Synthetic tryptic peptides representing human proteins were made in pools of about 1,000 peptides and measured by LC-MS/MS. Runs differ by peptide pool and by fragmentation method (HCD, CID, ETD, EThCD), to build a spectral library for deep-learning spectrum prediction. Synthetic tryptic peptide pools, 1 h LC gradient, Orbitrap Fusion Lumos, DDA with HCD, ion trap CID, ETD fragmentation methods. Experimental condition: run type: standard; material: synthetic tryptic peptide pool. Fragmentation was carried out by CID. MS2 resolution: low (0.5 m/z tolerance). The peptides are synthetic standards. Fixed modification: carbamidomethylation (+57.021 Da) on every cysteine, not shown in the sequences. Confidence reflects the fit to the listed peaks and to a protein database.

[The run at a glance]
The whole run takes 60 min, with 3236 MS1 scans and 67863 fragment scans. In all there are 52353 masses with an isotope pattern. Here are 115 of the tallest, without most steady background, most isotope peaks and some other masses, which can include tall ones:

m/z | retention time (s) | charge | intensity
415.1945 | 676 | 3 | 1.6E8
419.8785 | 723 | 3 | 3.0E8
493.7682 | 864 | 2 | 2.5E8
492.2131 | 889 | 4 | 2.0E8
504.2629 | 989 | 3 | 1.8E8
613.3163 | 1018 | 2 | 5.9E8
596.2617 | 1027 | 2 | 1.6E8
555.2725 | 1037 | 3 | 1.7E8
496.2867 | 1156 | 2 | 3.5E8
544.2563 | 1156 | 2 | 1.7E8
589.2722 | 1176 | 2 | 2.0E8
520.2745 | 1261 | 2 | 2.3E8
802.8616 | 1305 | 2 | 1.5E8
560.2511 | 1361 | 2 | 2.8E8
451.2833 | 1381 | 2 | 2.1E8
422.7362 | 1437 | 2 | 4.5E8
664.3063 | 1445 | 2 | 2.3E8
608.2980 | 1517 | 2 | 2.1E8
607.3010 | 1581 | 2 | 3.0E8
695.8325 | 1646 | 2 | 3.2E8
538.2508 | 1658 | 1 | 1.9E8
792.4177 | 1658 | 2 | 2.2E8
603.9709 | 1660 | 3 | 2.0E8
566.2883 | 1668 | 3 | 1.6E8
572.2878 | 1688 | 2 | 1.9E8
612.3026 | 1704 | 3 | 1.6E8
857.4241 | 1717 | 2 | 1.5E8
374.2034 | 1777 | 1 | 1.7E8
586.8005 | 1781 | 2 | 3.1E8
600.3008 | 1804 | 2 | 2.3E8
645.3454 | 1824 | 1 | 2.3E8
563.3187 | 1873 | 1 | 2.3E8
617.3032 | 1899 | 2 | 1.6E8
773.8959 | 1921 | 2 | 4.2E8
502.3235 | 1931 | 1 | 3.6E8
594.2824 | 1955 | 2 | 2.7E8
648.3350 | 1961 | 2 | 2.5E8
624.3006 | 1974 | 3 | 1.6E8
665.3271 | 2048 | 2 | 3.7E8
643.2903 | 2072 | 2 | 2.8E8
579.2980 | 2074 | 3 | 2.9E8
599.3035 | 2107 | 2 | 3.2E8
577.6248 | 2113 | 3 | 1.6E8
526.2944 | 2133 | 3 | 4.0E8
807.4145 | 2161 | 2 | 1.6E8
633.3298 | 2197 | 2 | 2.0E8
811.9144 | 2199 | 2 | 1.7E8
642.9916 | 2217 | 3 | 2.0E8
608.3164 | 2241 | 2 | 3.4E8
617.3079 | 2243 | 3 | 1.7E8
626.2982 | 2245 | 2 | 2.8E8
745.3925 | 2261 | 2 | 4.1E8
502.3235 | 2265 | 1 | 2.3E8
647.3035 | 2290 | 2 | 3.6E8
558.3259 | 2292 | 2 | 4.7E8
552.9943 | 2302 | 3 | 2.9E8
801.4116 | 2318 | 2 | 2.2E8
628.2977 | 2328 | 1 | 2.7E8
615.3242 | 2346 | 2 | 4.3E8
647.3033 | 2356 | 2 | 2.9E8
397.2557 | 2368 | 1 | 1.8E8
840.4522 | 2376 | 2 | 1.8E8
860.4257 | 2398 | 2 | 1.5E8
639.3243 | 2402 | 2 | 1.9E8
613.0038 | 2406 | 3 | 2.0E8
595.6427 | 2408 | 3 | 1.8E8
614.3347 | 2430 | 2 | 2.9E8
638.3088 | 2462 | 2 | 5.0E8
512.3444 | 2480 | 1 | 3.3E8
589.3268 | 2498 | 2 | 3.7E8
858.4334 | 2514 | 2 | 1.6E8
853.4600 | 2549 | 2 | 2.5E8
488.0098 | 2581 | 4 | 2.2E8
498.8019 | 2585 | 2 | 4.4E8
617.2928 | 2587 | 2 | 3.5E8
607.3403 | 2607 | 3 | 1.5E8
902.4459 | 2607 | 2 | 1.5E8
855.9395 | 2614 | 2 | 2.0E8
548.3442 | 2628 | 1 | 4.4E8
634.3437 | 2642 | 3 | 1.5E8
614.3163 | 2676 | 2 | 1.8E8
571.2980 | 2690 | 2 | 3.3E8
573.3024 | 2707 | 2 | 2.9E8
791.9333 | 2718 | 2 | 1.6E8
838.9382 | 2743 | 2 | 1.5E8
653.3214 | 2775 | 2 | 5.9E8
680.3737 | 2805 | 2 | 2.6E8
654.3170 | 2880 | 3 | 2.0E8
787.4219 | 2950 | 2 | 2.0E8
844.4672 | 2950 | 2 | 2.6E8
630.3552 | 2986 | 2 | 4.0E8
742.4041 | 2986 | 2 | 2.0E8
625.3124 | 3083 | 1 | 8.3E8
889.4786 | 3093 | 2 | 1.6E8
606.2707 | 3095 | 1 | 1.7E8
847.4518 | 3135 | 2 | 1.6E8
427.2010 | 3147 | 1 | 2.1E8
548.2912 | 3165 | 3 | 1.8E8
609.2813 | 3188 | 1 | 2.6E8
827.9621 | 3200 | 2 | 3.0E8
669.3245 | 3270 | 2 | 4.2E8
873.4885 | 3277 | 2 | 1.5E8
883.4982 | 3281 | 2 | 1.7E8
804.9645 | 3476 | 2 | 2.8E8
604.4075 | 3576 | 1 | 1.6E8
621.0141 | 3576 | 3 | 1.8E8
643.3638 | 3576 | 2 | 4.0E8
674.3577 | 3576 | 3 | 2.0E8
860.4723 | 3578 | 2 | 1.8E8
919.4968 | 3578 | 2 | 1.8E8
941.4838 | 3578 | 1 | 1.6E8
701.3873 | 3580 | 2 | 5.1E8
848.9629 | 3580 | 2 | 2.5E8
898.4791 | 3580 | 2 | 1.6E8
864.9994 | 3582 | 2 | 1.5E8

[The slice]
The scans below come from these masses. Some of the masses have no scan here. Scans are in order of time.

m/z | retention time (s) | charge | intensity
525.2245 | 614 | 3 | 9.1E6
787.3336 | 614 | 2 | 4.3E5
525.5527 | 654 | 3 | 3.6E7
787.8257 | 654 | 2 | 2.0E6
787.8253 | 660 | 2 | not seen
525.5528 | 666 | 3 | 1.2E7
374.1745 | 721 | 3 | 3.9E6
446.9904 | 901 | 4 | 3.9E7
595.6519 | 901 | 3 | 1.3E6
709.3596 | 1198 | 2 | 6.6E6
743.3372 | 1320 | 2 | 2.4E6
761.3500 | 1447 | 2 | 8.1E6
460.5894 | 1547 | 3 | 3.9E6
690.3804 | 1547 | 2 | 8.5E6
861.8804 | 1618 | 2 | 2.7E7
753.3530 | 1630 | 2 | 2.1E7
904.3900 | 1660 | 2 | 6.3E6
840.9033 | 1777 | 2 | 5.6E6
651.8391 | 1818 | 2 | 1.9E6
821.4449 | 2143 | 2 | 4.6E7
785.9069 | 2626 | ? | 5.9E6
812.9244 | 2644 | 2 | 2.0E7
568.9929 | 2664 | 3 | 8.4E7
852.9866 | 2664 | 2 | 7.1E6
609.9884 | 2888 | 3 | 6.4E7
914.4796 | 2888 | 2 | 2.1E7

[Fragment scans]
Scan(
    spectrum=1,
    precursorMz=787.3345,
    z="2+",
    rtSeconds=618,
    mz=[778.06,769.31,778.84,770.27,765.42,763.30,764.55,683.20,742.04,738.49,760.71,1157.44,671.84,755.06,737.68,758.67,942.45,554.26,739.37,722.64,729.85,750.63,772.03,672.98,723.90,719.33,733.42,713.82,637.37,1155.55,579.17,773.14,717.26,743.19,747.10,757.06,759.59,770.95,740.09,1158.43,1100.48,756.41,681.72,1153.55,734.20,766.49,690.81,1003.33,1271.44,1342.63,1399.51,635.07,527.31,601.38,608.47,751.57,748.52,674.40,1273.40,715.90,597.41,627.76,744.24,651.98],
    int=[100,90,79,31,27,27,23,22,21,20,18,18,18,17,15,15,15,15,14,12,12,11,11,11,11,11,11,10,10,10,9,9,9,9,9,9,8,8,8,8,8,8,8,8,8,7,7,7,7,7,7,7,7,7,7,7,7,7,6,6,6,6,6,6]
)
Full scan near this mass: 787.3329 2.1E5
Peak assignments: 554.26 y(6)+ | 579.17 y(12)++ | 671.84 y(14)++ | 683.20 y(7)+ | 765.42 y(8)-NH3+ | 766.49 y(8)-NH3+ iso1 | 778.06 precursor-H2O++ | 942.45 y(9)+ | 1003.33 b(10)-NH3+ | 1100.48 y(11)+ | 1157.44 y(12)+ | 1158.43 y(12)+ iso1 | 1271.44 y(13)+ | 1342.63 y(14)+ | 1399.51 b(15)+
Putative peptide: ACANGGTCVEGGGAHR
Estimated confidence: confident
Other candidates: none found

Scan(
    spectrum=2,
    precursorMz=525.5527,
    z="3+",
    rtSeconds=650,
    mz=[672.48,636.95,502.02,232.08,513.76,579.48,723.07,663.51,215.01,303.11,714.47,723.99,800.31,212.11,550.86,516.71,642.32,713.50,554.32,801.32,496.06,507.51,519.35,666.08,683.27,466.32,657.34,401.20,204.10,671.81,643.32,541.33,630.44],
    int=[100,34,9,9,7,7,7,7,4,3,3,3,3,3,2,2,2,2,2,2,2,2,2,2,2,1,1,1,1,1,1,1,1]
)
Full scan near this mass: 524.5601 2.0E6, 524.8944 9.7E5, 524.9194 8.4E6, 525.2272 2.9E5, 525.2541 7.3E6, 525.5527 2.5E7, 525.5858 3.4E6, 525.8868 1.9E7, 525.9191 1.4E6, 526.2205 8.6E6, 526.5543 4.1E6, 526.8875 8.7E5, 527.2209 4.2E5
Peak assignments: 232.08 b(2)+ | 303.11 b(3)+ | 502.02 y(15)+++ or b(10)-H2O++ | 550.86 y(11)++ | 579.48 y(12)++ | 636.95 y(13)++ | 663.51 y(14)-H2O++ | 672.48 y(14)++
Putative peptide: ACAN(deam)GGTCVEGGGAHR
Estimated confidence: fairly confident
Other candidates: none found

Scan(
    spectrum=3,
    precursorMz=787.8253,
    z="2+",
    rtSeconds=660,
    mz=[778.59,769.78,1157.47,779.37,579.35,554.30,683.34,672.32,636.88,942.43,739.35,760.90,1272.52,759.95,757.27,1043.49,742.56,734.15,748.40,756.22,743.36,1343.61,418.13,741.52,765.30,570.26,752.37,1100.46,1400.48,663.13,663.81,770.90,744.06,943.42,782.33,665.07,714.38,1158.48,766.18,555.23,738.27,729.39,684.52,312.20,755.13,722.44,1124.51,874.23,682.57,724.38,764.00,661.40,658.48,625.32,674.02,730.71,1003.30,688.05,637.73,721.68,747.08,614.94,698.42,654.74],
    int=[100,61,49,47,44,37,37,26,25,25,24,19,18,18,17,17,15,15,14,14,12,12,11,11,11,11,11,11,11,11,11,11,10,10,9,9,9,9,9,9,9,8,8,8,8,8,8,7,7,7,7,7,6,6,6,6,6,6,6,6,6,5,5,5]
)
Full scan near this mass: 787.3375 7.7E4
The same neutral mass as scan 2, at another charge and at about the same time. Shared peaks include that scan's y(12)++, y(13)++ and y(14)++.
Peak assignments: 312.20 y(2)+ | 418.13 b(4)+ | 554.30 y(6)+ | 555.23 y(6)+ iso1 | 579.35 y(12)++ | 636.88 y(13)++ | 672.32 y(14)++ | 683.34 y(7)+ | 684.52 y(7)+ iso1 | 752.37 y(15)++ | 765.30 a(8)+ or y(8)-NH3+ | 778.59 precursor-H2O++ | 782.33 y(8)+ | 874.23 b(9)-H2O+ | 942.43 y(9)+ | 943.42 y(9)+ iso1 | 1003.30 b(10)-H2O+ | 1043.49 y(10)+ | 1100.46 y(11)+ | 1157.47 y(12)+ | 1158.48 y(12)+ iso1 | 1272.52 y(13)+ | 1343.61 y(14)+ | 1400.48 b(15)+
Putative peptide: ACAN(deam)GGTCVEGGGAHR
Estimated confidence: confident
Other candidates: none found

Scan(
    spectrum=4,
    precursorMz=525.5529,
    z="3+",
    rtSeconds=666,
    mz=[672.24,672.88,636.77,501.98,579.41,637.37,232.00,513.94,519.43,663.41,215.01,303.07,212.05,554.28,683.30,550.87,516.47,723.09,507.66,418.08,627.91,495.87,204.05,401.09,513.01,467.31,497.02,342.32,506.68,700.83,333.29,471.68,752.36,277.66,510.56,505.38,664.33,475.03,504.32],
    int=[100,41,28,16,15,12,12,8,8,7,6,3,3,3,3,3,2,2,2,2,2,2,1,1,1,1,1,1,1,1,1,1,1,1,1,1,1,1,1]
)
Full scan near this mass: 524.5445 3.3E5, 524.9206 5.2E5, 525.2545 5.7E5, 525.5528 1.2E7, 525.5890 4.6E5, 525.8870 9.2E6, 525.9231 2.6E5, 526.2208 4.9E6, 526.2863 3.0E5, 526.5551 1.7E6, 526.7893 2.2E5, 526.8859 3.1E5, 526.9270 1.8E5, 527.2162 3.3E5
Same precursor as scan 2 and at about the same time. Shared peaks include scan 2's b(2)+, b(3)+, y(11)++, y(12)++, y(13)++ and y(14)++.
Peak assignments: 232.00 b(2)+ | 303.07 b(3)+ | 418.08 b(4)+ | 501.98 y(15)+++ or b(10)-H2O++ | 519.43 precursor-H2O+++ | 550.87 y(11)++ | 554.28 y(6)+ | 579.41 y(12)++ | 627.91 y(13)-H2O++ | 636.77 y(13)++ | 663.41 y(14)-H2O++ | 672.24 y(14)++ | 683.30 y(7)+
Putative peptide: ACAN(deam)GGTCVEGGGAHR
Estimated confidence: confident
Other candidates: none found

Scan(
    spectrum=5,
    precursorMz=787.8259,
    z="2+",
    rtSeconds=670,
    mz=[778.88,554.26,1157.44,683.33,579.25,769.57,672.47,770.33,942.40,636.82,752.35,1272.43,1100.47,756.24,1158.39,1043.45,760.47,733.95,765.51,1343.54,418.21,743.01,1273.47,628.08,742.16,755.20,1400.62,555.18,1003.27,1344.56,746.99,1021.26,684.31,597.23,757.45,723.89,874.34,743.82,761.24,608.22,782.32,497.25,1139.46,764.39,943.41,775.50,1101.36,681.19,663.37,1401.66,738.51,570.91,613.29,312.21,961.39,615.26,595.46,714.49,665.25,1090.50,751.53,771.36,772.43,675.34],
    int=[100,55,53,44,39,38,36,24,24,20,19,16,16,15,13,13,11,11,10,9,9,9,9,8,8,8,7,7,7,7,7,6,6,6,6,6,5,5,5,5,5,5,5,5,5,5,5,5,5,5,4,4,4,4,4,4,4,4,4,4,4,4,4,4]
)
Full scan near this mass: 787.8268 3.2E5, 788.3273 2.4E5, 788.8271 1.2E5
Same neutral mass as scan 4, at another charge and at about the same time. Recurring here: scan 4's b(4)+, y(6)+, y(7)+, y(12)++, y(13)++ and y(14)++.
Peak assignments: 312.21 y(2)+ | 418.21 b(4)+ | 497.25 y(5)+ | 554.26 y(6)+ | 555.18 y(6)+ iso1 | 579.25 y(12)++ | 615.26 b(7)-H2O+ | 636.82 y(13)++ | 665.25 y(7)-H2O+ | 672.47 y(14)++ | 683.33 y(7)+ | 684.31 y(7)+ iso1 | 752.35 y(15)++ | 764.39 y(8)-H2O+ | 778.88 precursor-H2O++ | 782.32 y(8)+ | 874.34 b(9)-H2O+ | 942.40 y(9)+ | 943.41 y(9)+ iso1 | 1003.27 b(10)-H2O+ | 1021.26 b(10)+ | 1043.45 y(10)+ | 1100.47 y(11)+ | 1101.36 y(11)+ iso1 | 1139.46 y(12)-H2O+ | 1157.44 y(12)+ | 1158.39 y(12)+ iso1 | 1272.43 y(13)+ | 1273.47 y(13)+ iso1 | 1343.54 y(14)+ | 1344.56 y(14)+ iso1 | 1400.62 b(15)+ | 1401.66 b(15)+ iso1
Putative peptide: ACAN(deam)GGTCVEGGGAHR
Estimated confidence: confident
Other candidates: none found

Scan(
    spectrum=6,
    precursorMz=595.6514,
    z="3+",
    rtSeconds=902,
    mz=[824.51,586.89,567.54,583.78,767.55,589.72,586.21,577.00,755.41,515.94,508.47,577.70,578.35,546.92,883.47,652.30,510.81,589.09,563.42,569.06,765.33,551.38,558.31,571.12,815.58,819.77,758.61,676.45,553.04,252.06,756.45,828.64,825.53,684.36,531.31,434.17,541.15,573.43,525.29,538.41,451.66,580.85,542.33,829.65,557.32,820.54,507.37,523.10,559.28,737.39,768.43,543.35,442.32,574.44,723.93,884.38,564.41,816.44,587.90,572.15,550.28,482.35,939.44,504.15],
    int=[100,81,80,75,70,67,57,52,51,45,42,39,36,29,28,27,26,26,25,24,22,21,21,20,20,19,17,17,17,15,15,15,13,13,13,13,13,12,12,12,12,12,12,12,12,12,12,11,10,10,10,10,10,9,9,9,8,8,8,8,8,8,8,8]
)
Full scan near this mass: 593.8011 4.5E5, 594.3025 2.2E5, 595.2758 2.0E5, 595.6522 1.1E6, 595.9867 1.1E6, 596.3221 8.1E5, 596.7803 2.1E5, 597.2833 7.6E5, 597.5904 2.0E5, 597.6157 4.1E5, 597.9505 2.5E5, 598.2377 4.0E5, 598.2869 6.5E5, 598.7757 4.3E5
Peak assignments: 252.06 b(2)+ | 434.17 y(4)+ | 442.32 y(8)++ | 451.66 b(8)++ | 504.15 b(14)+++ | 510.81 y(9)++ | 515.94 b(9)++ | 550.28 y(15)+++ | 551.38 b(10)++ | 567.54 y(10)++ | 571.12 y(5)+ | 572.15 y(5)+ iso1 | 589.72 precursor-H2O+++ | 652.30 b(6)+ | 676.45 b(12)++ | 684.36 y(6)+ | 723.93 y(13)++ | 737.39 y(7)-H2O+ or a(7)+ | 755.41 y(7)+ | 756.45 y(7)+ iso1 | 765.33 b(7)+ | 767.55 y(14)++ | 824.51 y(15)++ | 883.47 y(8)+ | 884.38 y(8)+ iso1
Putative peptide: HNSALEIHKAIHTGEK
Estimated confidence: confident
Other candidates: none found

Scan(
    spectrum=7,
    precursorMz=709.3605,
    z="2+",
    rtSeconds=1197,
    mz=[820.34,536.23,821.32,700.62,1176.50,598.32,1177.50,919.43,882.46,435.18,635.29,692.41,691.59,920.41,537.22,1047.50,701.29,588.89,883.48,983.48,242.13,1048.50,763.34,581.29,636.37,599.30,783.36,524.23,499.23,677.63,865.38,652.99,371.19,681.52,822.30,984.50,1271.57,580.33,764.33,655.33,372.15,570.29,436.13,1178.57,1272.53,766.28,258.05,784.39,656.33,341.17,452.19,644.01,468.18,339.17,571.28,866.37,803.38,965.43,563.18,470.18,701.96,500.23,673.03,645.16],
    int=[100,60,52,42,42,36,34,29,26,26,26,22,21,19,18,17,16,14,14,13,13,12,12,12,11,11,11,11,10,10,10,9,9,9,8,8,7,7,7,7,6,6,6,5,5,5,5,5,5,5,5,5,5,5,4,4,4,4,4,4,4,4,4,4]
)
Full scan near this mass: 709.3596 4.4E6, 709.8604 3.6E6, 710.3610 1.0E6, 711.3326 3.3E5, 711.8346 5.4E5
Peak assignments: 242.13 b(2)+ | 258.05 y(2)-NH3+ | 371.19 b(3)+ | 435.18 y(3)+ | 436.13 y(3)+ iso1 | 499.23 b(4)+ | 500.23 b(4)+ iso1 | 524.23 y(9)++ | 536.23 y(4)+ | 537.22 y(4)+ iso1 | 570.29 a(5)+ | 580.33 b(5)-H2O+ | 581.29 b(5)-NH3+ | 588.89 y(10)++ | 598.32 b(5)+ | 599.30 b(5)+ iso1 | 635.29 y(5)+ | 636.37 y(5)+ iso1 | 652.99 y(11)++ | 655.33 b(6)+ | 700.62 precursor-H2O++ | 701.29 precursor-NH3++ | 763.34 y(6)+ | 764.33 y(6)+ iso1 | 766.28 b(7)-NH3+ | 783.36 b(7)+ | 784.39 b(7)+ iso1 | 803.38 y(7)-NH3+ | 820.34 y(7)+ | 821.32 y(7)+ iso1 | 865.38 b(8)-NH3+ | 866.37 b(8)-NH3+ iso1 | 882.46 b(8)+ | 883.48 b(8)+ iso1 | 919.43 y(8)+ | 920.41 y(8)+ iso1 | 965.43 b(9)-H2O+ | 983.48 b(9)+ | 984.50 b(9)+ iso1 | 1047.50 y(9)+ | 1048.50 y(9)+ iso1 | 1176.50 y(10)+ | 1177.50 y(10)+ iso1 | 1271.57 b(11)+ | 1272.53 b(11)+ iso1
Putative peptide: LQEQVGQVTCQK
Estimated confidence: confident
Other candidates: none found

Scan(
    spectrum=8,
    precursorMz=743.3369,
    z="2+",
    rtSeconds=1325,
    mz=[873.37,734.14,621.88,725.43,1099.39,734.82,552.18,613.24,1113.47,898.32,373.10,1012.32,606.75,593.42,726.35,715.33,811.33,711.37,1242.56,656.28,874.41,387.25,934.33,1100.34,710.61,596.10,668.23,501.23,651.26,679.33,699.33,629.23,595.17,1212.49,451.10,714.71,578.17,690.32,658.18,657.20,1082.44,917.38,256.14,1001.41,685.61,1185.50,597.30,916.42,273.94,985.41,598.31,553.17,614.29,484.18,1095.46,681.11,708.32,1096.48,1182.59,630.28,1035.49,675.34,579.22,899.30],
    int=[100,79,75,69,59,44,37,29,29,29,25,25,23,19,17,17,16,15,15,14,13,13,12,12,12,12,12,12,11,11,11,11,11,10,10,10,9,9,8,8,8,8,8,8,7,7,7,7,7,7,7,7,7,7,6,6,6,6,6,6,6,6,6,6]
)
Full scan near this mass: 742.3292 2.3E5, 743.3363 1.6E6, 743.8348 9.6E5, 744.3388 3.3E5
Peak assignments: 256.14 b(3)-H2O+ | 273.94 b(3)+ | 387.25 b(4)+ | 451.10 y(3)+ | 552.18 y(4)+ | 553.17 y(4)+ iso1 | 606.75 y(10)++ | 651.26 y(5)+ | 656.28 y(11)++ | 658.18 b(7)-NH3+ | 675.34 b(7)+ | 734.14 precursor-H2O++ | 811.33 y(6)+ | 898.32 y(7)+ | 899.30 y(7)+ iso1 | 916.42 b(9)-H2O+ | 917.38 b(9)-NH3+ | 934.33 b(9)+ | 1012.32 y(8)+ | 1035.49 b(10)+ | 1099.39 y(9)+ | 1100.34 y(9)+ iso1 | 1182.59 b(11)+ | 1212.49 y(10)+
Putative peptide: SSVISNSCVTM(ox)ER
Estimated confidence: confident
Other candidates: none found

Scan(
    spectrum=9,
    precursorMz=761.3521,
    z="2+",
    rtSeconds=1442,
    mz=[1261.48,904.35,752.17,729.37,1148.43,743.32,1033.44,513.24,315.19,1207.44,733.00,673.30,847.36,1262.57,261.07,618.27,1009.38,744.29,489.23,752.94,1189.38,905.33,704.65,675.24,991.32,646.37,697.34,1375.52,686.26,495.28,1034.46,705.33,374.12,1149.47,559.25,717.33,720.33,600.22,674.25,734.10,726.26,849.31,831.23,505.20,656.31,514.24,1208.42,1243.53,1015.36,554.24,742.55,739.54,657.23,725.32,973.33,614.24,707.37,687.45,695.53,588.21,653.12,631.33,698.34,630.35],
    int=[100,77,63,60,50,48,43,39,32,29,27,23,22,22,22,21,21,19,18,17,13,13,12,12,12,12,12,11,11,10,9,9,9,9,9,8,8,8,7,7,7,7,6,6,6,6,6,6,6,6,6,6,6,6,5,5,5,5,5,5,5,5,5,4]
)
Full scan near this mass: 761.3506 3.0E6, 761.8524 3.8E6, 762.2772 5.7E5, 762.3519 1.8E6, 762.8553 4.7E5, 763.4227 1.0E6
Peak assignments: 261.07 b(2)+ | 315.19 y(3)+ | 374.12 b(3)+ | 489.23 b(4)+ | 495.28 y(5)-H2O+ | 513.24 y(5)+ | 514.24 y(5)+ iso1 | 600.22 b(5)-H2O+ | 618.27 b(5)+ | 631.33 y(12)++ | 656.31 y(6)-NH3+ | 673.30 y(6)+ | 674.25 y(6)+ iso1 | 675.24 b(6)+ | 743.32 y(7)-NH3+ | 752.17 precursor-H2O++ | 831.23 b(8)-H2O+ | 847.36 y(8)+ | 849.31 b(8)+ | 904.35 y(9)+ | 905.33 y(9)+ iso1 | 991.32 b(9)-H2O+ | 1009.38 b(9)+ | 1015.36 y(10)-H2O+ | 1033.44 y(10)+ | 1034.46 y(10)+ iso1 | 1148.43 y(11)+ | 1149.47 y(11)+ iso1 | 1189.38 b(11)-H2O+ | 1207.44 b(11)+ | 1208.42 b(11)+ iso1 | 1243.53 y(12)-H2O+ | 1261.48 y(12)+ | 1262.57 y(12)+ iso1 | 1375.52 b(13)+
Putative peptide: LM(ox)LDEGSSCPTPAK
Estimated confidence: confident
Other candidates: none found

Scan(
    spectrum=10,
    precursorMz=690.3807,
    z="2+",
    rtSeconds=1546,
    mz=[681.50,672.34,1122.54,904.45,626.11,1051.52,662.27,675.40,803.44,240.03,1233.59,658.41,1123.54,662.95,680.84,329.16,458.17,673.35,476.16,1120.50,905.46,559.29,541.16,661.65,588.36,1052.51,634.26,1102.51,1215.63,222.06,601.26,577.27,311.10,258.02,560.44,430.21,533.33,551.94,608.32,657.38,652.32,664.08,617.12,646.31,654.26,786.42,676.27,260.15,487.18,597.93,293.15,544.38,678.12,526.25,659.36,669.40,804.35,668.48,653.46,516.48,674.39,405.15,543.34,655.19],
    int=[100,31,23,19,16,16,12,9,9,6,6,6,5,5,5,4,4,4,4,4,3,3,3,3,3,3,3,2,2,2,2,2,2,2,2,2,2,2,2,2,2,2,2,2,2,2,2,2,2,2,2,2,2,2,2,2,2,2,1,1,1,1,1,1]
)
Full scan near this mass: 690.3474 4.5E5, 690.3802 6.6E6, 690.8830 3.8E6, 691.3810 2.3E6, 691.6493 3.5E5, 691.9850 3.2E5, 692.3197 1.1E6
Peak assignments: 240.03 b(2)-H2O+ | 258.02 b(2)+ | 260.15 y(2)+ | 311.10 b(3)-H2O+ | 329.16 b(3)+ | 458.17 b(4)-H2O+ | 476.16 b(4)+ | 559.29 b(5)-H2O+ | 577.27 b(5)+ | 588.36 y(5)+ | 626.11 y(11)++ | 657.38 y(6)-H2O+ | 658.41 y(6)-NH3+ | 659.36 y(6)-NH3+ iso1 | 675.40 y(6)+ | 676.27 y(6)+ iso1 | 681.50 precursor-H2O++ | 803.44 y(7)+ | 804.35 y(7)+ iso1 | 904.45 y(8)+ | 905.46 y(8)+ iso1 | 1051.52 y(9)+ | 1052.51 y(9)+ iso1 | 1102.51 b(10)-H2O+ | 1120.50 b(10)+ | 1122.54 y(10)+ | 1123.54 y(10)+ iso1 | 1215.63 b(11)-H2O+
Putative peptide: EKAFTQSTNLIK
Estimated confidence: confident
Other candidates: none found

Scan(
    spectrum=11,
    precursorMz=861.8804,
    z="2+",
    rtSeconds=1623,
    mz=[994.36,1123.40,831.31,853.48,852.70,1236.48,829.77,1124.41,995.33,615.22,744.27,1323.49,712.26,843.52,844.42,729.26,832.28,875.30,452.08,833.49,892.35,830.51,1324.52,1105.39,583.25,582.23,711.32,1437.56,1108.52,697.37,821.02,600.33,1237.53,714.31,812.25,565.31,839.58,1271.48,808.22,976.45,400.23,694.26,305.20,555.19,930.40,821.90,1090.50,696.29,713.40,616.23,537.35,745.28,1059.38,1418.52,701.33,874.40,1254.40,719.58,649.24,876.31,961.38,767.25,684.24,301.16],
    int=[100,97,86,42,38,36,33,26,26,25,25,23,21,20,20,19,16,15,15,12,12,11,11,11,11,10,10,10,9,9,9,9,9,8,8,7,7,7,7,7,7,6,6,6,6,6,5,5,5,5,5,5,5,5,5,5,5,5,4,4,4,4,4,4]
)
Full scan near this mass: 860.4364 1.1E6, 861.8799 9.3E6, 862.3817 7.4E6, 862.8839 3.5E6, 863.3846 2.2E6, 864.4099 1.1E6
Peak assignments: 305.20 y(3)+ | 400.23 b(4)+ | 452.08 y(4)+ | 582.23 b(6)-H2O+ | 583.25 b(6)-NH3+ | 600.33 b(6)+ | 615.22 y(5)+ | 616.23 y(5)+ iso1 | 701.33 a(7)+ | 711.32 b(7)-H2O+ | 712.26 b(7)-NH3+ | 713.40 b(7)-NH3+ iso1 | 729.26 b(7)+ | 744.27 y(6)+ | 745.28 y(6)+ iso1 | 812.25 y(14)++ | 831.31 y(7)+ | 832.28 y(7)+ iso1 | 852.70 precursor-H2O++ | 874.40 b(8)-H2O+ | 875.30 b(8)-NH3+ | 876.31 b(8)-NH3+ iso1 | 892.35 b(8)+ | 961.38 b(9)-H2O+ | 976.45 y(8)-H2O+ | 994.36 y(8)+ | 995.33 y(8)+ iso1 | 1090.50 b(10)-H2O+ | 1105.39 y(9)-H2O+ | 1108.52 b(10)+ | 1123.40 y(9)+ | 1124.41 y(9)+ iso1 | 1236.48 y(10)+ | 1237.53 y(10)+ iso1 | 1254.40 b(11)-NH3+ | 1271.48 b(11)+ | 1323.49 y(11)+ | 1324.52 y(11)+ iso1 | 1418.52 b(12)+ | 1437.56 y(12)+
Putative peptide: VGENSLEYSEYM(ox)TGK
Estimated confidence: confident
Other candidates: none found

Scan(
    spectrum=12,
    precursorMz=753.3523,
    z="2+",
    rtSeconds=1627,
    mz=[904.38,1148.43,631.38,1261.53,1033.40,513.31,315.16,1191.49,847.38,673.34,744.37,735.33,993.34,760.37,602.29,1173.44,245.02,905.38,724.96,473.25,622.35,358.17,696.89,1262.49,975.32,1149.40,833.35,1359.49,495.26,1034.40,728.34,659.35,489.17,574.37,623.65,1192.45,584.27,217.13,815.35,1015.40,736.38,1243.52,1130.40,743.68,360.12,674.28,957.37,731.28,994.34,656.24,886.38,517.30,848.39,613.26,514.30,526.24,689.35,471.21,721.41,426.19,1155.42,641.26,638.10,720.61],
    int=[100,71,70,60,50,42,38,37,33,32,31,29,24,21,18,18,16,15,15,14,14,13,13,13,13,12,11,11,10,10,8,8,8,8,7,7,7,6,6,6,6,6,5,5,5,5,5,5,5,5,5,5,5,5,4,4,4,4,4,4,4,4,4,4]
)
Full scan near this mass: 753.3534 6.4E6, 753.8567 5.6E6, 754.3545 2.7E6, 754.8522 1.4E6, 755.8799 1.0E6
Compared with scan 9, this peptide measures about 16.00 Da lighter. Recurring here: scan 9's y(5)+, y(6)+, y(8)+, y(9)+, y(10)+, y(11)+, y(12)+ and y(12)++. Moved by the same mass: scan 9's b(2)+ to 245.02, b(3)+ to 358.17, b(4)+ to 473.25, b(5)+ to 602.29, b(6)+ to 659.35.
Peak assignments: 217.13 a(2)+ | 245.02 b(2)+ | 315.16 y(3)+ | 358.17 b(3)+ | 473.25 b(4)+ | 495.26 y(5)-H2O+ | 513.31 y(5)+ | 514.30 y(5)+ iso1 | 517.30 y(10)++ | 574.37 a(5)+ | 584.27 b(5)-H2O+ | 602.29 b(5)+ | 622.35 y(12)-H2O++ | 631.38 y(12)++ | 641.26 b(6)-H2O+ | 656.24 y(6)-NH3+ | 659.35 b(6)+ | 673.34 y(6)+ | 674.28 y(6)+ iso1 | 696.89 y(13)++ | 728.34 b(7)-H2O+ | 744.37 precursor-H2O++ | 760.37 y(7)+ | 815.35 b(8)-H2O+ | 833.35 b(8)+ | 847.38 y(8)+ | 848.39 y(8)+ iso1 | 886.38 y(9)-H2O+ | 904.38 y(9)+ | 905.38 y(9)+ iso1 | 975.32 b(9)-H2O+ | 993.34 b(9)+ | 994.34 b(9)+ iso1 | 1015.40 y(10)-H2O+ | 1033.40 y(10)+ | 1034.40 y(10)+ iso1 | 1130.40 y(11)-H2O+ | 1148.43 y(11)+ | 1149.40 y(11)+ iso1 | 1173.44 b(11)-H2O+ | 1191.49 b(11)+ | 1192.45 b(11)+ iso1 | 1243.52 y(12)-H2O+ | 1261.53 y(12)+ | 1262.49 y(12)+ iso1 | 1359.49 b(13)+
Putative peptide: LMLDEGSSCPTPAK
Estimated confidence: confident
Other candidates: none found

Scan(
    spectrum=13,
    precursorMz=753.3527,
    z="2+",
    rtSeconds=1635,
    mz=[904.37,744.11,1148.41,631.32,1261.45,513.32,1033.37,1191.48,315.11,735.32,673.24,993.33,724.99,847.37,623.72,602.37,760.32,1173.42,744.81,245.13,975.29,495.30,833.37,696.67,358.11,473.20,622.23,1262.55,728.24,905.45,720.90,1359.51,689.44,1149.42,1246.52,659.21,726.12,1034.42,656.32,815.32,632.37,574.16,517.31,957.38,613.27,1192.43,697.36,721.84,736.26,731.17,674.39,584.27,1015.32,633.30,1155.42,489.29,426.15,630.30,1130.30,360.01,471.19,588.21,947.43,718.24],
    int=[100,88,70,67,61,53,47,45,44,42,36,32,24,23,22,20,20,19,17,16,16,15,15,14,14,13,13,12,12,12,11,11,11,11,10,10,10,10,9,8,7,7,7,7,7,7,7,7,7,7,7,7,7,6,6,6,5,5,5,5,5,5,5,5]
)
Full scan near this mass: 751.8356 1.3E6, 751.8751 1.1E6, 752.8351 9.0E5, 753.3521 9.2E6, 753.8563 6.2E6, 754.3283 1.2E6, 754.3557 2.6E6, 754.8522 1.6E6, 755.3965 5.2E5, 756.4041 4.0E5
Same precursor as scan 12 and at about the same time. The peaks in common include scan 12's y(8)+, y(9)+, y(10)+, y(10)++, y(11)+, y(12)+, y(12)++ and y(13)++.
Peak assignments: 245.13 b(2)+ | 315.11 y(3)+ | 358.11 b(3)+ | 473.20 b(4)+ | 495.30 y(5)-H2O+ | 513.32 y(5)+ | 517.31 y(10)++ | 574.16 a(5)+ | 584.27 b(5)-H2O+ | 602.37 b(5)+ | 622.23 y(12)-H2O++ | 631.32 y(12)++ | 656.32 y(6)-NH3+ | 659.21 b(6)+ | 673.24 y(6)+ | 674.39 y(6)+ iso1 | 696.67 y(13)++ | 718.24 a(7)+ | 728.24 b(7)-H2O+ | 744.11 precursor-H2O++ | 760.32 y(7)+ | 815.32 b(8)-H2O+ | 833.37 b(8)+ | 847.37 y(8)+ | 904.37 y(9)+ | 905.45 y(9)+ iso1 | 975.29 b(9)-H2O+ | 993.33 b(9)+ | 1015.32 y(10)-H2O+ | 1033.37 y(10)+ | 1034.42 y(10)+ iso1 | 1130.30 y(11)-H2O+ | 1148.41 y(11)+ | 1149.42 y(11)+ iso1 | 1173.42 b(11)-H2O+ | 1191.48 b(11)+ | 1192.43 b(11)+ iso1 | 1261.45 y(12)+ | 1262.55 y(12)+ iso1 | 1359.51 b(13)+
Putative peptide: LMLDEGSSCPTPAK
Estimated confidence: confident
Other candidates: none found

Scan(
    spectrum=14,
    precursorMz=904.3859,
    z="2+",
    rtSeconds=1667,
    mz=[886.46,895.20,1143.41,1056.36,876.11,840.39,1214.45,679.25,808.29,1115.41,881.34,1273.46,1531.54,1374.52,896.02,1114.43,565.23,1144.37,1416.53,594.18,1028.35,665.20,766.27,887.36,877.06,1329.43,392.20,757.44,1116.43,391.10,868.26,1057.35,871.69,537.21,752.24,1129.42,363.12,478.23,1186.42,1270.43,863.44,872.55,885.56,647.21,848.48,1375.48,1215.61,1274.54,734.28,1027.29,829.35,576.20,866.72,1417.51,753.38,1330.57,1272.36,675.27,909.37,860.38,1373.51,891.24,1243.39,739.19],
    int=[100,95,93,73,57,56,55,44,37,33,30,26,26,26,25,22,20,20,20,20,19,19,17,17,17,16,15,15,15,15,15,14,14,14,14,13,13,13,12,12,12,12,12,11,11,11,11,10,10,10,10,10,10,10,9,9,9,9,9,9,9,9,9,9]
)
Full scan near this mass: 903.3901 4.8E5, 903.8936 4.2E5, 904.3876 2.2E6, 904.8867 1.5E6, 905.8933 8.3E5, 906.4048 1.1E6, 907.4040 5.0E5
Peak assignments: 363.12 y(3)+ | 392.20 b(3)+ | 478.23 y(4)+ | 565.23 y(5)+ | 576.20 b(5)-H2O+ | 594.18 b(5)+ | 647.21 b(6)-H2O+ | 665.20 b(6)+ | 679.25 y(6)+ | 734.28 b(7)-H2O+ | 752.24 b(7)+ | 766.27 y(14)++ | 808.29 y(7)+ | 881.34 b(8)-H2O+ | 895.20 precursor-H2O++ | 909.37 y(8)+ | 1056.36 y(9)+ | 1057.35 y(9)+ iso1 | 1129.42 b(10)+ | 1143.41 y(10)+ | 1144.37 y(10)+ iso1 | 1214.45 y(11)+ | 1215.61 y(11)+ iso1 | 1243.39 b(11)+ | 1329.43 y(12)+ | 1416.53 y(13)+ | 1417.51 y(13)+ iso1 | 1531.54 y(14)+
Putative peptide: YLDSDASFTENSDTSR
Estimated confidence: confident
Other candidates: none found

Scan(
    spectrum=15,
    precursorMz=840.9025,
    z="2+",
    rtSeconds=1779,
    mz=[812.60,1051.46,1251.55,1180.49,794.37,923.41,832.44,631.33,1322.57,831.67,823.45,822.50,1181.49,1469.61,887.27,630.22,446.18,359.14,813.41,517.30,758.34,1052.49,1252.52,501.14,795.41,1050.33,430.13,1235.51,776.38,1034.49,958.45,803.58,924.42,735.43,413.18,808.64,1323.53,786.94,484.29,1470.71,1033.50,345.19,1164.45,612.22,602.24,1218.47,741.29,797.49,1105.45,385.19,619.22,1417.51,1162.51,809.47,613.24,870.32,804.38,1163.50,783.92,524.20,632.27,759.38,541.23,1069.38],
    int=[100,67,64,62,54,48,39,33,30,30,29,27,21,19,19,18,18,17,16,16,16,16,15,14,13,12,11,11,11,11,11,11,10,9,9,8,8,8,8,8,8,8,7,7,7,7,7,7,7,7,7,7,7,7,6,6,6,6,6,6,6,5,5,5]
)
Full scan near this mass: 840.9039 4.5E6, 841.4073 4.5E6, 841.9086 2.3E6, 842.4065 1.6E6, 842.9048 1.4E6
Peak assignments: 345.19 y(3)+ | 359.14 b(3)+ | 413.18 b(4)-NH3+ | 430.13 b(4)+ | 446.18 y(4)+ | 484.29 b(5)-NH3+ | 501.14 b(5)+ | 517.30 y(5)+ | 602.24 a(6)+ | 612.22 b(6)-H2O+ | 630.22 b(6)+ | 631.33 y(6)+ | 632.27 y(6)+ iso1 | 735.43 y(13)++ | 741.29 b(7)-NH3+ | 758.34 b(7)+ | 759.38 b(7)+ iso1 | 776.38 y(7)-H2O+ | 794.37 y(7)+ | 795.41 y(7)+ iso1 | 831.67 precursor-H2O++ | 870.32 b(8)-NH3+ | 887.27 b(8)+ | 923.41 y(8)+ | 924.42 y(8)+ iso1 | 1034.49 y(9)-NH3+ | 1050.33 b(9)+ | 1051.46 y(9)+ | 1052.49 y(9)+ iso1 | 1162.51 y(10)-H2O+ | 1164.45 b(10)+ | 1180.49 y(10)+ | 1181.49 y(10)+ iso1 | 1218.47 b(11)-NH3+ | 1235.51 b(11)+ | 1251.55 y(11)+ | 1252.52 y(11)+ iso1 | 1322.57 y(12)+ | 1323.53 y(12)+ iso1 | 1417.51 b(13)-H2O+ | 1469.61 y(13)+ | 1470.71 y(13)+ iso1
Putative peptide: PNFAAEQEYNATVAR
Estimated confidence: confident
Other candidates: none found

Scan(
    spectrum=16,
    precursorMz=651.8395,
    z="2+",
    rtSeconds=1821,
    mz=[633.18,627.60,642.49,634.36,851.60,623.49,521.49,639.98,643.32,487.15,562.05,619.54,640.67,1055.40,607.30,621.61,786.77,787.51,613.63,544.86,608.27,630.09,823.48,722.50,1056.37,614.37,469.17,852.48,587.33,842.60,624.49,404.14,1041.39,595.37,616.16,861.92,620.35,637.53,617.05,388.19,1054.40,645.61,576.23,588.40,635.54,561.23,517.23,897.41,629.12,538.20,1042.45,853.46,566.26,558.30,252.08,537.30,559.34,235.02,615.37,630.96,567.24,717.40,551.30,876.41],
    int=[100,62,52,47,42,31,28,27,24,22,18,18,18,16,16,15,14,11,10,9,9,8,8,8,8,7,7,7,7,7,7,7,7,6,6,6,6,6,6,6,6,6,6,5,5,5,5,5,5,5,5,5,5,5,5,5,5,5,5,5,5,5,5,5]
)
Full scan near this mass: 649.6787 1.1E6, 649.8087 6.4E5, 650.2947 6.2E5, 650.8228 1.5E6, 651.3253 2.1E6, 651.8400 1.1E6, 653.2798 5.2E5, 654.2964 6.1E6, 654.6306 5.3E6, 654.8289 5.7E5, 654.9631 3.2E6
Peak assignments: 404.14 y(3)+ | 517.23 y(4)+ | 544.86 y(10)++ | 558.30 a(6)+ | 642.49 precursor-H2O++ | 717.40 y(6)+ | 787.51 y(7)-NH3+ | 1041.39 b(10)-H2O+
Putative peptide: VDLGNSTVICPK
Estimated confidence: tentative
Other candidates: none found

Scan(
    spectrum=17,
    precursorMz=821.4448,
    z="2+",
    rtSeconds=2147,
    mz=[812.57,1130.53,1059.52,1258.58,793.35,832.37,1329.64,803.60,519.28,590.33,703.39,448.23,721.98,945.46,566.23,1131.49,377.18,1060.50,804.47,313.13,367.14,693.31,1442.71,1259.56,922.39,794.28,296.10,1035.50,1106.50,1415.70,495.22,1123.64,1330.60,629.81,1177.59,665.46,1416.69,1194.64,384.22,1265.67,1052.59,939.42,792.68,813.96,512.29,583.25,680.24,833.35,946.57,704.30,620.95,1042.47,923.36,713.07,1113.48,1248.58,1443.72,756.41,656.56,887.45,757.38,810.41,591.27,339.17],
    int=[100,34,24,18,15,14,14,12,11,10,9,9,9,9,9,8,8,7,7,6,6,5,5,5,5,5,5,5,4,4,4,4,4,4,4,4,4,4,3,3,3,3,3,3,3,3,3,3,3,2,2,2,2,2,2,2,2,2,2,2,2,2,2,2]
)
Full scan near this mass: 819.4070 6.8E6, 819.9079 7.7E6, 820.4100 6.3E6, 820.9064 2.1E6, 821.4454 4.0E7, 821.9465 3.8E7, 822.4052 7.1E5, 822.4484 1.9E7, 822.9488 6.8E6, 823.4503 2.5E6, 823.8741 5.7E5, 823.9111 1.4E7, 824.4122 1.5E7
Peak assignments: 296.10 b(3)-NH3+ | 313.13 b(3)+ | 367.14 b(4)-NH3+ | 377.18 y(3)+ | 384.22 b(4)+ | 448.23 y(4)+ | 495.22 b(5)-NH3+ | 512.29 b(5)+ | 519.28 y(5)+ | 566.23 b(6)-NH3+ | 583.25 b(6)+ | 590.33 y(6)+ | 591.27 y(6)+ iso1 | 629.81 y(12)++ | 665.46 y(13)++ | 680.24 b(7)-NH3+ | 703.39 y(7)+ | 704.30 y(7)+ iso1 | 721.98 y(14)++ | 793.35 b(8)-NH3+ | 794.28 b(8)-NH3+ iso1 | 810.41 b(8)+ | 812.57 precursor-H2O++ | 832.37 y(8)+ | 833.35 y(8)+ iso1 | 922.39 b(9)-NH3+ | 923.36 b(9)-NH3+ iso1 | 939.42 b(9)+ | 945.46 y(9)+ | 946.57 y(9)+ iso1 | 1035.50 b(10)-NH3+ | 1042.47 y(10)-NH3+ | 1052.59 b(10)+ | 1059.52 y(10)+ | 1060.50 y(10)+ iso1 | 1106.50 b(11)-NH3+ | 1113.48 y(11)-NH3+ | 1123.64 b(11)+ | 1130.53 y(11)+ | 1131.49 y(11)+ iso1 | 1177.59 b(12)-NH3+ | 1194.64 b(12)+ | 1248.58 b(13)-NH3+ | 1258.58 y(12)+ | 1259.56 y(12)+ iso1 | 1265.67 b(13)+ | 1329.64 y(13)+ | 1330.60 y(13)+ iso1 | 1442.71 y(14)+ | 1443.72 y(14)+ iso1
Putative peptide: QALAQANLELAAATEK
Estimated confidence: confident
Other candidates: none found

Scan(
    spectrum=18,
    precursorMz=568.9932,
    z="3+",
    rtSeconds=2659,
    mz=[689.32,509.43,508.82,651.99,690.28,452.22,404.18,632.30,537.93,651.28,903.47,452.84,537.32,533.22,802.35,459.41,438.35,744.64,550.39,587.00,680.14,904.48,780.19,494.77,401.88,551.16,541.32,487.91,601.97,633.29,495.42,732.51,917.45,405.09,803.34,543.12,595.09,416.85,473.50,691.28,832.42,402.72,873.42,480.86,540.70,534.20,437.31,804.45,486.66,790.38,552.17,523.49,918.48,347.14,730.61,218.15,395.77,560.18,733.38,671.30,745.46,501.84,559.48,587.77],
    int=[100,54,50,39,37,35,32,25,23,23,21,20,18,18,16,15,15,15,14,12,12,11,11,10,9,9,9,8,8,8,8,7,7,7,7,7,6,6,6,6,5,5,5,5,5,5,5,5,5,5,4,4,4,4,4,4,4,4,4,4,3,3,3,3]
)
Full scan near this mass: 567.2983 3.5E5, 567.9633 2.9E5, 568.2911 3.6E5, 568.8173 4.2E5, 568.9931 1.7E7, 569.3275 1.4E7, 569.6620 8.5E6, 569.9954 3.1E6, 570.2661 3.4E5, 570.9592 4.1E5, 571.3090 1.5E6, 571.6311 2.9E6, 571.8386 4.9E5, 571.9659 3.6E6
Peak assignments: 218.15 y(2)+ | 347.14 y(3)+ | 401.88 y(8)++ | 404.18 y(4)+ | 405.09 y(4)+ iso1 | 416.85 b(8)++ | 437.31 y(9)++ | 452.22 b(9)++ | 486.66 y(10)++ | 508.82 b(10)++ | 533.22 y(5)+ | 534.20 y(5)+ iso1 | 537.32 b(11)++ | 587.00 b(12)++ | 632.30 y(6)+ | 633.29 y(6)+ iso1 | 651.28 b(13)++ | 680.14 b(14)++ | 689.32 y(7)+ | 690.28 y(7)+ iso1 | 744.64 b(15)++ | 780.19 b(16)++ | 802.35 y(8)+ | 803.34 y(8)+ iso1 | 832.42 b(8)+ | 873.42 y(9)+ | 903.47 b(9)+ | 904.48 b(9)+ iso1
Putative peptide: IAHNIIAVALGVEGEAK
Estimated confidence: confident
Other candidates: none found

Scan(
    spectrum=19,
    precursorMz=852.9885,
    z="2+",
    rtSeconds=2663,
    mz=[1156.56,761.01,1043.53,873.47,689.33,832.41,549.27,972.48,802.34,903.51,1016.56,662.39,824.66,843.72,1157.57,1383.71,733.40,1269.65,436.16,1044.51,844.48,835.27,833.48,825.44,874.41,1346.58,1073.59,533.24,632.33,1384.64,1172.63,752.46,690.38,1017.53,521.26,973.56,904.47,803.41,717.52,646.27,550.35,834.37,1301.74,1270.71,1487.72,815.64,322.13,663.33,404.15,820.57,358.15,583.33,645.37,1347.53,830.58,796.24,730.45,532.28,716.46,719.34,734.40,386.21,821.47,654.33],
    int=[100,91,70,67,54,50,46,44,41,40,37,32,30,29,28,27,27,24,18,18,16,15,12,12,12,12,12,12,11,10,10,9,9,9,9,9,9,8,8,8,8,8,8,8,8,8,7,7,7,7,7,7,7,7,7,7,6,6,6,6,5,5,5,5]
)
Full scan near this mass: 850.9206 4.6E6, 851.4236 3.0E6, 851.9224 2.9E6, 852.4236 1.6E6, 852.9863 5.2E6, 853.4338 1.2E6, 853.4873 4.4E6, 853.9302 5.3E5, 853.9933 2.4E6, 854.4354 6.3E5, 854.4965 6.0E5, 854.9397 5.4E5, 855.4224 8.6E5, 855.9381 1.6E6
The same neutral mass as scan 18, in a different charge state and at about the same time. Recurring here: that scan's b(8)+, b(9)+, y(4)+, y(5)+, y(6)+, y(7)+, y(8)+ and y(9)+.
Peak assignments: 322.13 b(3)+ | 386.21 y(4)-H2O+ | 404.15 y(4)+ | 436.16 b(4)+ | 521.26 a(5)+ | 532.28 b(5)-NH3+ | 533.24 y(5)+ | 549.27 b(5)+ | 550.35 b(5)+ iso1 | 632.33 y(6)+ | 645.37 b(6)-NH3+ | 662.39 b(6)+ | 663.33 b(6)+ iso1 | 689.33 y(7)+ | 690.38 y(7)+ iso1 | 716.46 b(7)-NH3+ | 733.40 b(7)+ | 734.40 b(7)+ iso1 | 761.01 y(15)++ | 802.34 y(8)+ | 803.41 y(8)+ iso1 | 832.41 b(8)+ | 833.48 b(8)+ iso1 | 843.72 precursor-H2O++ | 873.47 y(9)+ | 874.41 y(9)+ iso1 | 903.51 b(9)+ | 904.47 b(9)+ iso1 | 972.48 y(10)+ | 973.56 y(10)+ iso1 | 1016.56 b(10)+ | 1017.53 b(10)+ iso1 | 1043.53 y(11)+ | 1044.51 y(11)+ iso1 | 1073.59 b(11)+ | 1156.56 y(12)+ | 1157.57 y(12)+ iso1 | 1172.63 b(12)+ | 1269.65 y(13)+ | 1270.71 y(13)+ iso1 | 1301.74 b(13)+ | 1383.71 y(14)+ | 1384.64 y(14)+ iso1 | 1487.72 b(15)+
Putative peptide: IAHNIIAVALGVEGEAK
Estimated confidence: confident
Other candidates: none found

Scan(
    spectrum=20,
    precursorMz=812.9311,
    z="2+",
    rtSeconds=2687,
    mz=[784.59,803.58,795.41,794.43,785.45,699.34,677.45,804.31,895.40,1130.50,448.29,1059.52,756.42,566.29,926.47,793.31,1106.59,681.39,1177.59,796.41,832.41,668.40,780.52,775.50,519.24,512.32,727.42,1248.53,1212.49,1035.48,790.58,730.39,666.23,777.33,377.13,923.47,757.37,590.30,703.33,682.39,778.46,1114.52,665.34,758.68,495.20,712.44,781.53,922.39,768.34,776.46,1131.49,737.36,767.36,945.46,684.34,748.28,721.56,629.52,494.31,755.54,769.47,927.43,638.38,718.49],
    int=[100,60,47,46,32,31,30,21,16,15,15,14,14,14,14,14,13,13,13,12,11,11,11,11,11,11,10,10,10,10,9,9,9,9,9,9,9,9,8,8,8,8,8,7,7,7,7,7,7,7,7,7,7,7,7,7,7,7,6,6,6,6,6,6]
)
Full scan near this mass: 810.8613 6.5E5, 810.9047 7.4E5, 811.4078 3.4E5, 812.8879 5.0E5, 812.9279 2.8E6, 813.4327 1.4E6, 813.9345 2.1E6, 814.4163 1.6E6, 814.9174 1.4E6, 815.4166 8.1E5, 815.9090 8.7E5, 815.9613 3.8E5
Relative to scan 17, this peptide measures about 17.03 Da lighter. Shared peaks include that scan's y(5)+, y(6)+, y(7)+, y(8)+, y(9)+, y(10)+, y(11)+ and y(13)++. Shifted by that mass: scan 17's b(5)+ to 495.20, b(6)+ to 566.29, b(8)+ to 793.31, b(9)+ to 922.39, b(10)+ to 1035.48.
Peak assignments: 377.13 y(3)+ | 448.29 y(4)+ | 495.20 b(5)+ | 519.24 y(5)+ | 566.29 b(6)+ | 590.30 y(6)+ | 665.34 y(13)++ | 703.33 y(7)+ | 793.31 b(8)+ | 803.58 precursor-H2O++ | 832.41 y(8)+ | 922.39 b(9)+ | 945.46 y(9)+ | 1035.48 b(10)+ | 1059.52 y(10)+ | 1106.59 b(11)+ | 1130.50 y(11)+ | 1131.49 y(11)+ iso1 | 1177.59 b(12)+ | 1248.53 b(13)+
Putative peptide: (pyro)-QALAQANLELAAATEK
Estimated confidence: confident
Other candidates: none found

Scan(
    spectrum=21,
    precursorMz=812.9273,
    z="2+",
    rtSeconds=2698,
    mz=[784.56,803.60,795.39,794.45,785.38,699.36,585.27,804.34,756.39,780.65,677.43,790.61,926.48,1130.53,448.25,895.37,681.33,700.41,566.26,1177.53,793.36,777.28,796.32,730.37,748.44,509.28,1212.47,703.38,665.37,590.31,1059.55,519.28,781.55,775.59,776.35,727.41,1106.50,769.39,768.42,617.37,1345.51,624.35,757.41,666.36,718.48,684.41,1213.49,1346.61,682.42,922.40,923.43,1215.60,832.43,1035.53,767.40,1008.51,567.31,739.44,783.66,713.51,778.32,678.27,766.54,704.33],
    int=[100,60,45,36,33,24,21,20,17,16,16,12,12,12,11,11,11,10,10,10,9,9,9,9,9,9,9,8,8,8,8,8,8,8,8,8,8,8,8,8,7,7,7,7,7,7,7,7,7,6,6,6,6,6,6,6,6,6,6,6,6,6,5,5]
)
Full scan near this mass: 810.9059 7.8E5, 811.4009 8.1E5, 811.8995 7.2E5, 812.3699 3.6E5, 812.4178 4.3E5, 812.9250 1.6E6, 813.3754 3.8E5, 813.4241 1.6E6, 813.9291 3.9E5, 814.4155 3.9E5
The same precursor as scan 20 and at about the same time. The peaks in common include that scan's y(4)+, y(5)+, y(6)+, y(7)+, y(8)+, y(10)+, y(11)+ and y(13)++.
Peak assignments: 448.25 y(4)+ | 519.28 y(5)+ | 566.26 b(6)+ | 590.31 y(6)+ | 665.37 y(13)++ | 703.38 y(7)+ | 748.44 y(15)-H2O++ | 793.36 b(8)+ | 803.60 precursor-H2O++ | 832.43 y(8)+ | 922.40 b(9)+ | 1035.53 b(10)+ | 1059.55 y(10)+ | 1106.50 b(11)+ | 1130.53 y(11)+ | 1177.53 b(12)+
Putative peptide: (pyro)-QALAQANLELAAATEK
Estimated confidence: confident
Other candidates: none found

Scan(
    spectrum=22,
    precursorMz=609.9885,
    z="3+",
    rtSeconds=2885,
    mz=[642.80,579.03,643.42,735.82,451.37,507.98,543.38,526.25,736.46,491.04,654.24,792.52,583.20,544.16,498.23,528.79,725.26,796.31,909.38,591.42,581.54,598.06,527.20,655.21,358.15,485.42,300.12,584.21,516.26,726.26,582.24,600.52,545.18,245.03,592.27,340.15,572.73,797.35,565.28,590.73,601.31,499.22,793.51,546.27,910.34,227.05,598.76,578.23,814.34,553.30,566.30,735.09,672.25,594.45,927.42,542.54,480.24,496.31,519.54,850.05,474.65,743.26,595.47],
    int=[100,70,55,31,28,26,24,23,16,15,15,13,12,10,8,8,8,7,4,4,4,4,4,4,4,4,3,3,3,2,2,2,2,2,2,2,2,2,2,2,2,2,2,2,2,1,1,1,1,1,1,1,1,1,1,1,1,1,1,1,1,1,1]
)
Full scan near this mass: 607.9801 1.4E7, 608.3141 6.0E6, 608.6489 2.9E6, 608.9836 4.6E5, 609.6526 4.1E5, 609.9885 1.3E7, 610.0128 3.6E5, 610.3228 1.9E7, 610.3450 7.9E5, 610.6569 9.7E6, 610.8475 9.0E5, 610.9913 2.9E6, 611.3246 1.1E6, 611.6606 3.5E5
Peak assignments: 340.15 b(3)-H2O+ | 358.15 b(3)+ | 451.37 y(7)++ | 491.04 y(13)+++ | 507.98 y(8)++ | 516.26 a(4)+ | 526.25 b(4)-H2O+ | 527.20 b(4)-H2O+ iso1 | 528.79 y(14)+++ | 543.38 y(9)++ | 579.03 y(10)++ | 583.20 b(5)-H2O+ | 584.21 b(5)-H2O+ iso1 | 642.80 y(12)++ | 654.24 b(6)-H2O+ | 655.21 b(6)-H2O+ iso1 | 725.26 b(7)-H2O+ | 726.26 b(7)-H2O+ iso1 | 735.82 y(13)++ | 792.52 y(14)++ | 796.31 b(8)-H2O+ | 797.35 b(8)-H2O+ iso1 | 909.38 b(9)-H2O+ | 910.34 b(9)-H2O+ iso1
Putative peptide: EDLWGAAALPWRSLSR
Estimated confidence: confident
Other candidates: none found

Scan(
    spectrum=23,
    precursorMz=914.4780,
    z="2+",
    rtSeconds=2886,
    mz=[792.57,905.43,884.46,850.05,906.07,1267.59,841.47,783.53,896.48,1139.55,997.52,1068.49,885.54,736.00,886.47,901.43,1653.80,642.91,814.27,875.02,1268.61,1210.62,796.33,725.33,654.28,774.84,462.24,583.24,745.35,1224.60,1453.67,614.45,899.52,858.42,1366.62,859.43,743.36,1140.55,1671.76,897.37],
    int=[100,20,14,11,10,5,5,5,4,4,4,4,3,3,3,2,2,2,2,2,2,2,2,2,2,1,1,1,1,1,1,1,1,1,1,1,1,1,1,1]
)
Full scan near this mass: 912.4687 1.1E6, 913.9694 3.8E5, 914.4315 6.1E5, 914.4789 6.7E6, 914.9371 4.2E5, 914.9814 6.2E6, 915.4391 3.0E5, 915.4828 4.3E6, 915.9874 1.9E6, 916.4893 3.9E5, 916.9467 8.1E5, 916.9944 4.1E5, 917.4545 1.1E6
The same neutral mass as scan 22, in a different charge state and at about the same time. Recurring here: scan 22's y(12)++, y(13)++ and y(14)++.
Peak assignments: 462.24 y(4)+ | 642.91 y(12)++ | 736.00 y(13)++ | 783.53 y(14)-H2O++ | 792.57 y(14)++ | 814.27 b(8)+ | 850.05 y(15)++ | 884.46 y(7)-NH3+ | 885.54 y(7)-NH3+ iso1 | 901.43 y(7)+ | 905.43 precursor-H2O++ | 997.52 y(8)-NH3+ | 1068.49 y(9)-NH3+ | 1139.55 y(10)-NH3+ | 1140.55 y(10)-NH3+ iso1 | 1267.59 y(12)-NH3+ | 1268.61 y(12)-NH3+ iso1 | 1366.62 b(12)+ | 1653.80 b(15)+
Putative peptide: EDLWGAAALPWRSLSR
Estimated confidence: confident
Other candidates: none found

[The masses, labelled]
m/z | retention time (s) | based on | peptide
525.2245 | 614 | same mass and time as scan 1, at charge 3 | ACANGGTCVEGGGAHR
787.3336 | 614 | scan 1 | ACANGGTCVEGGGAHR
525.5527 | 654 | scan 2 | ACAN(deam)GGTCVEGGGAHR
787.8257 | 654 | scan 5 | ACAN(deam)GGTCVEGGGAHR
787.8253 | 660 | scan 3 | ACAN(deam)GGTCVEGGGAHR
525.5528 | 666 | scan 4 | ACAN(deam)GGTCVEGGGAHR
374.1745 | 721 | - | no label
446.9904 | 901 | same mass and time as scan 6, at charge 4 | HNSALEIHKAIHTGEK
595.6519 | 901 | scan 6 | HNSALEIHKAIHTGEK
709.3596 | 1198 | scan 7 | LQEQVGQVTCQK
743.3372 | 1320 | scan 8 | SSVISNSCVTM(ox)ER
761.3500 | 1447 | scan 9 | LM(ox)LDEGSSCPTPAK
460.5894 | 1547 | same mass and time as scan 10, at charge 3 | EKAFTQSTNLIK
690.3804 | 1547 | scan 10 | EKAFTQSTNLIK
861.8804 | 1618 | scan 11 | VGENSLEYSEYM(ox)TGK
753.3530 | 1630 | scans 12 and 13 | LMLDEGSSCPTPAK
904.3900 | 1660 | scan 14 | YLDSDASFTENSDTSR
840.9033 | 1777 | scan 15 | PNFAAEQEYNATVAR
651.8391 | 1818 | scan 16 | VDLGNSTVICPK (uncertain)
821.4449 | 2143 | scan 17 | QALAQANLELAAATEK
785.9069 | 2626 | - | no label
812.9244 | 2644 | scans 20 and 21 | (pyro)-QALAQANLELAAATEK
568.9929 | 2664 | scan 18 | IAHNIIAVALGVEGEAK
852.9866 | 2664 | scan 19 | IAHNIIAVALGVEGEAK
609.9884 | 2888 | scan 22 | EDLWGAAALPWRSLSR
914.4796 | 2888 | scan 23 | EDLWGAAALPWRSLSR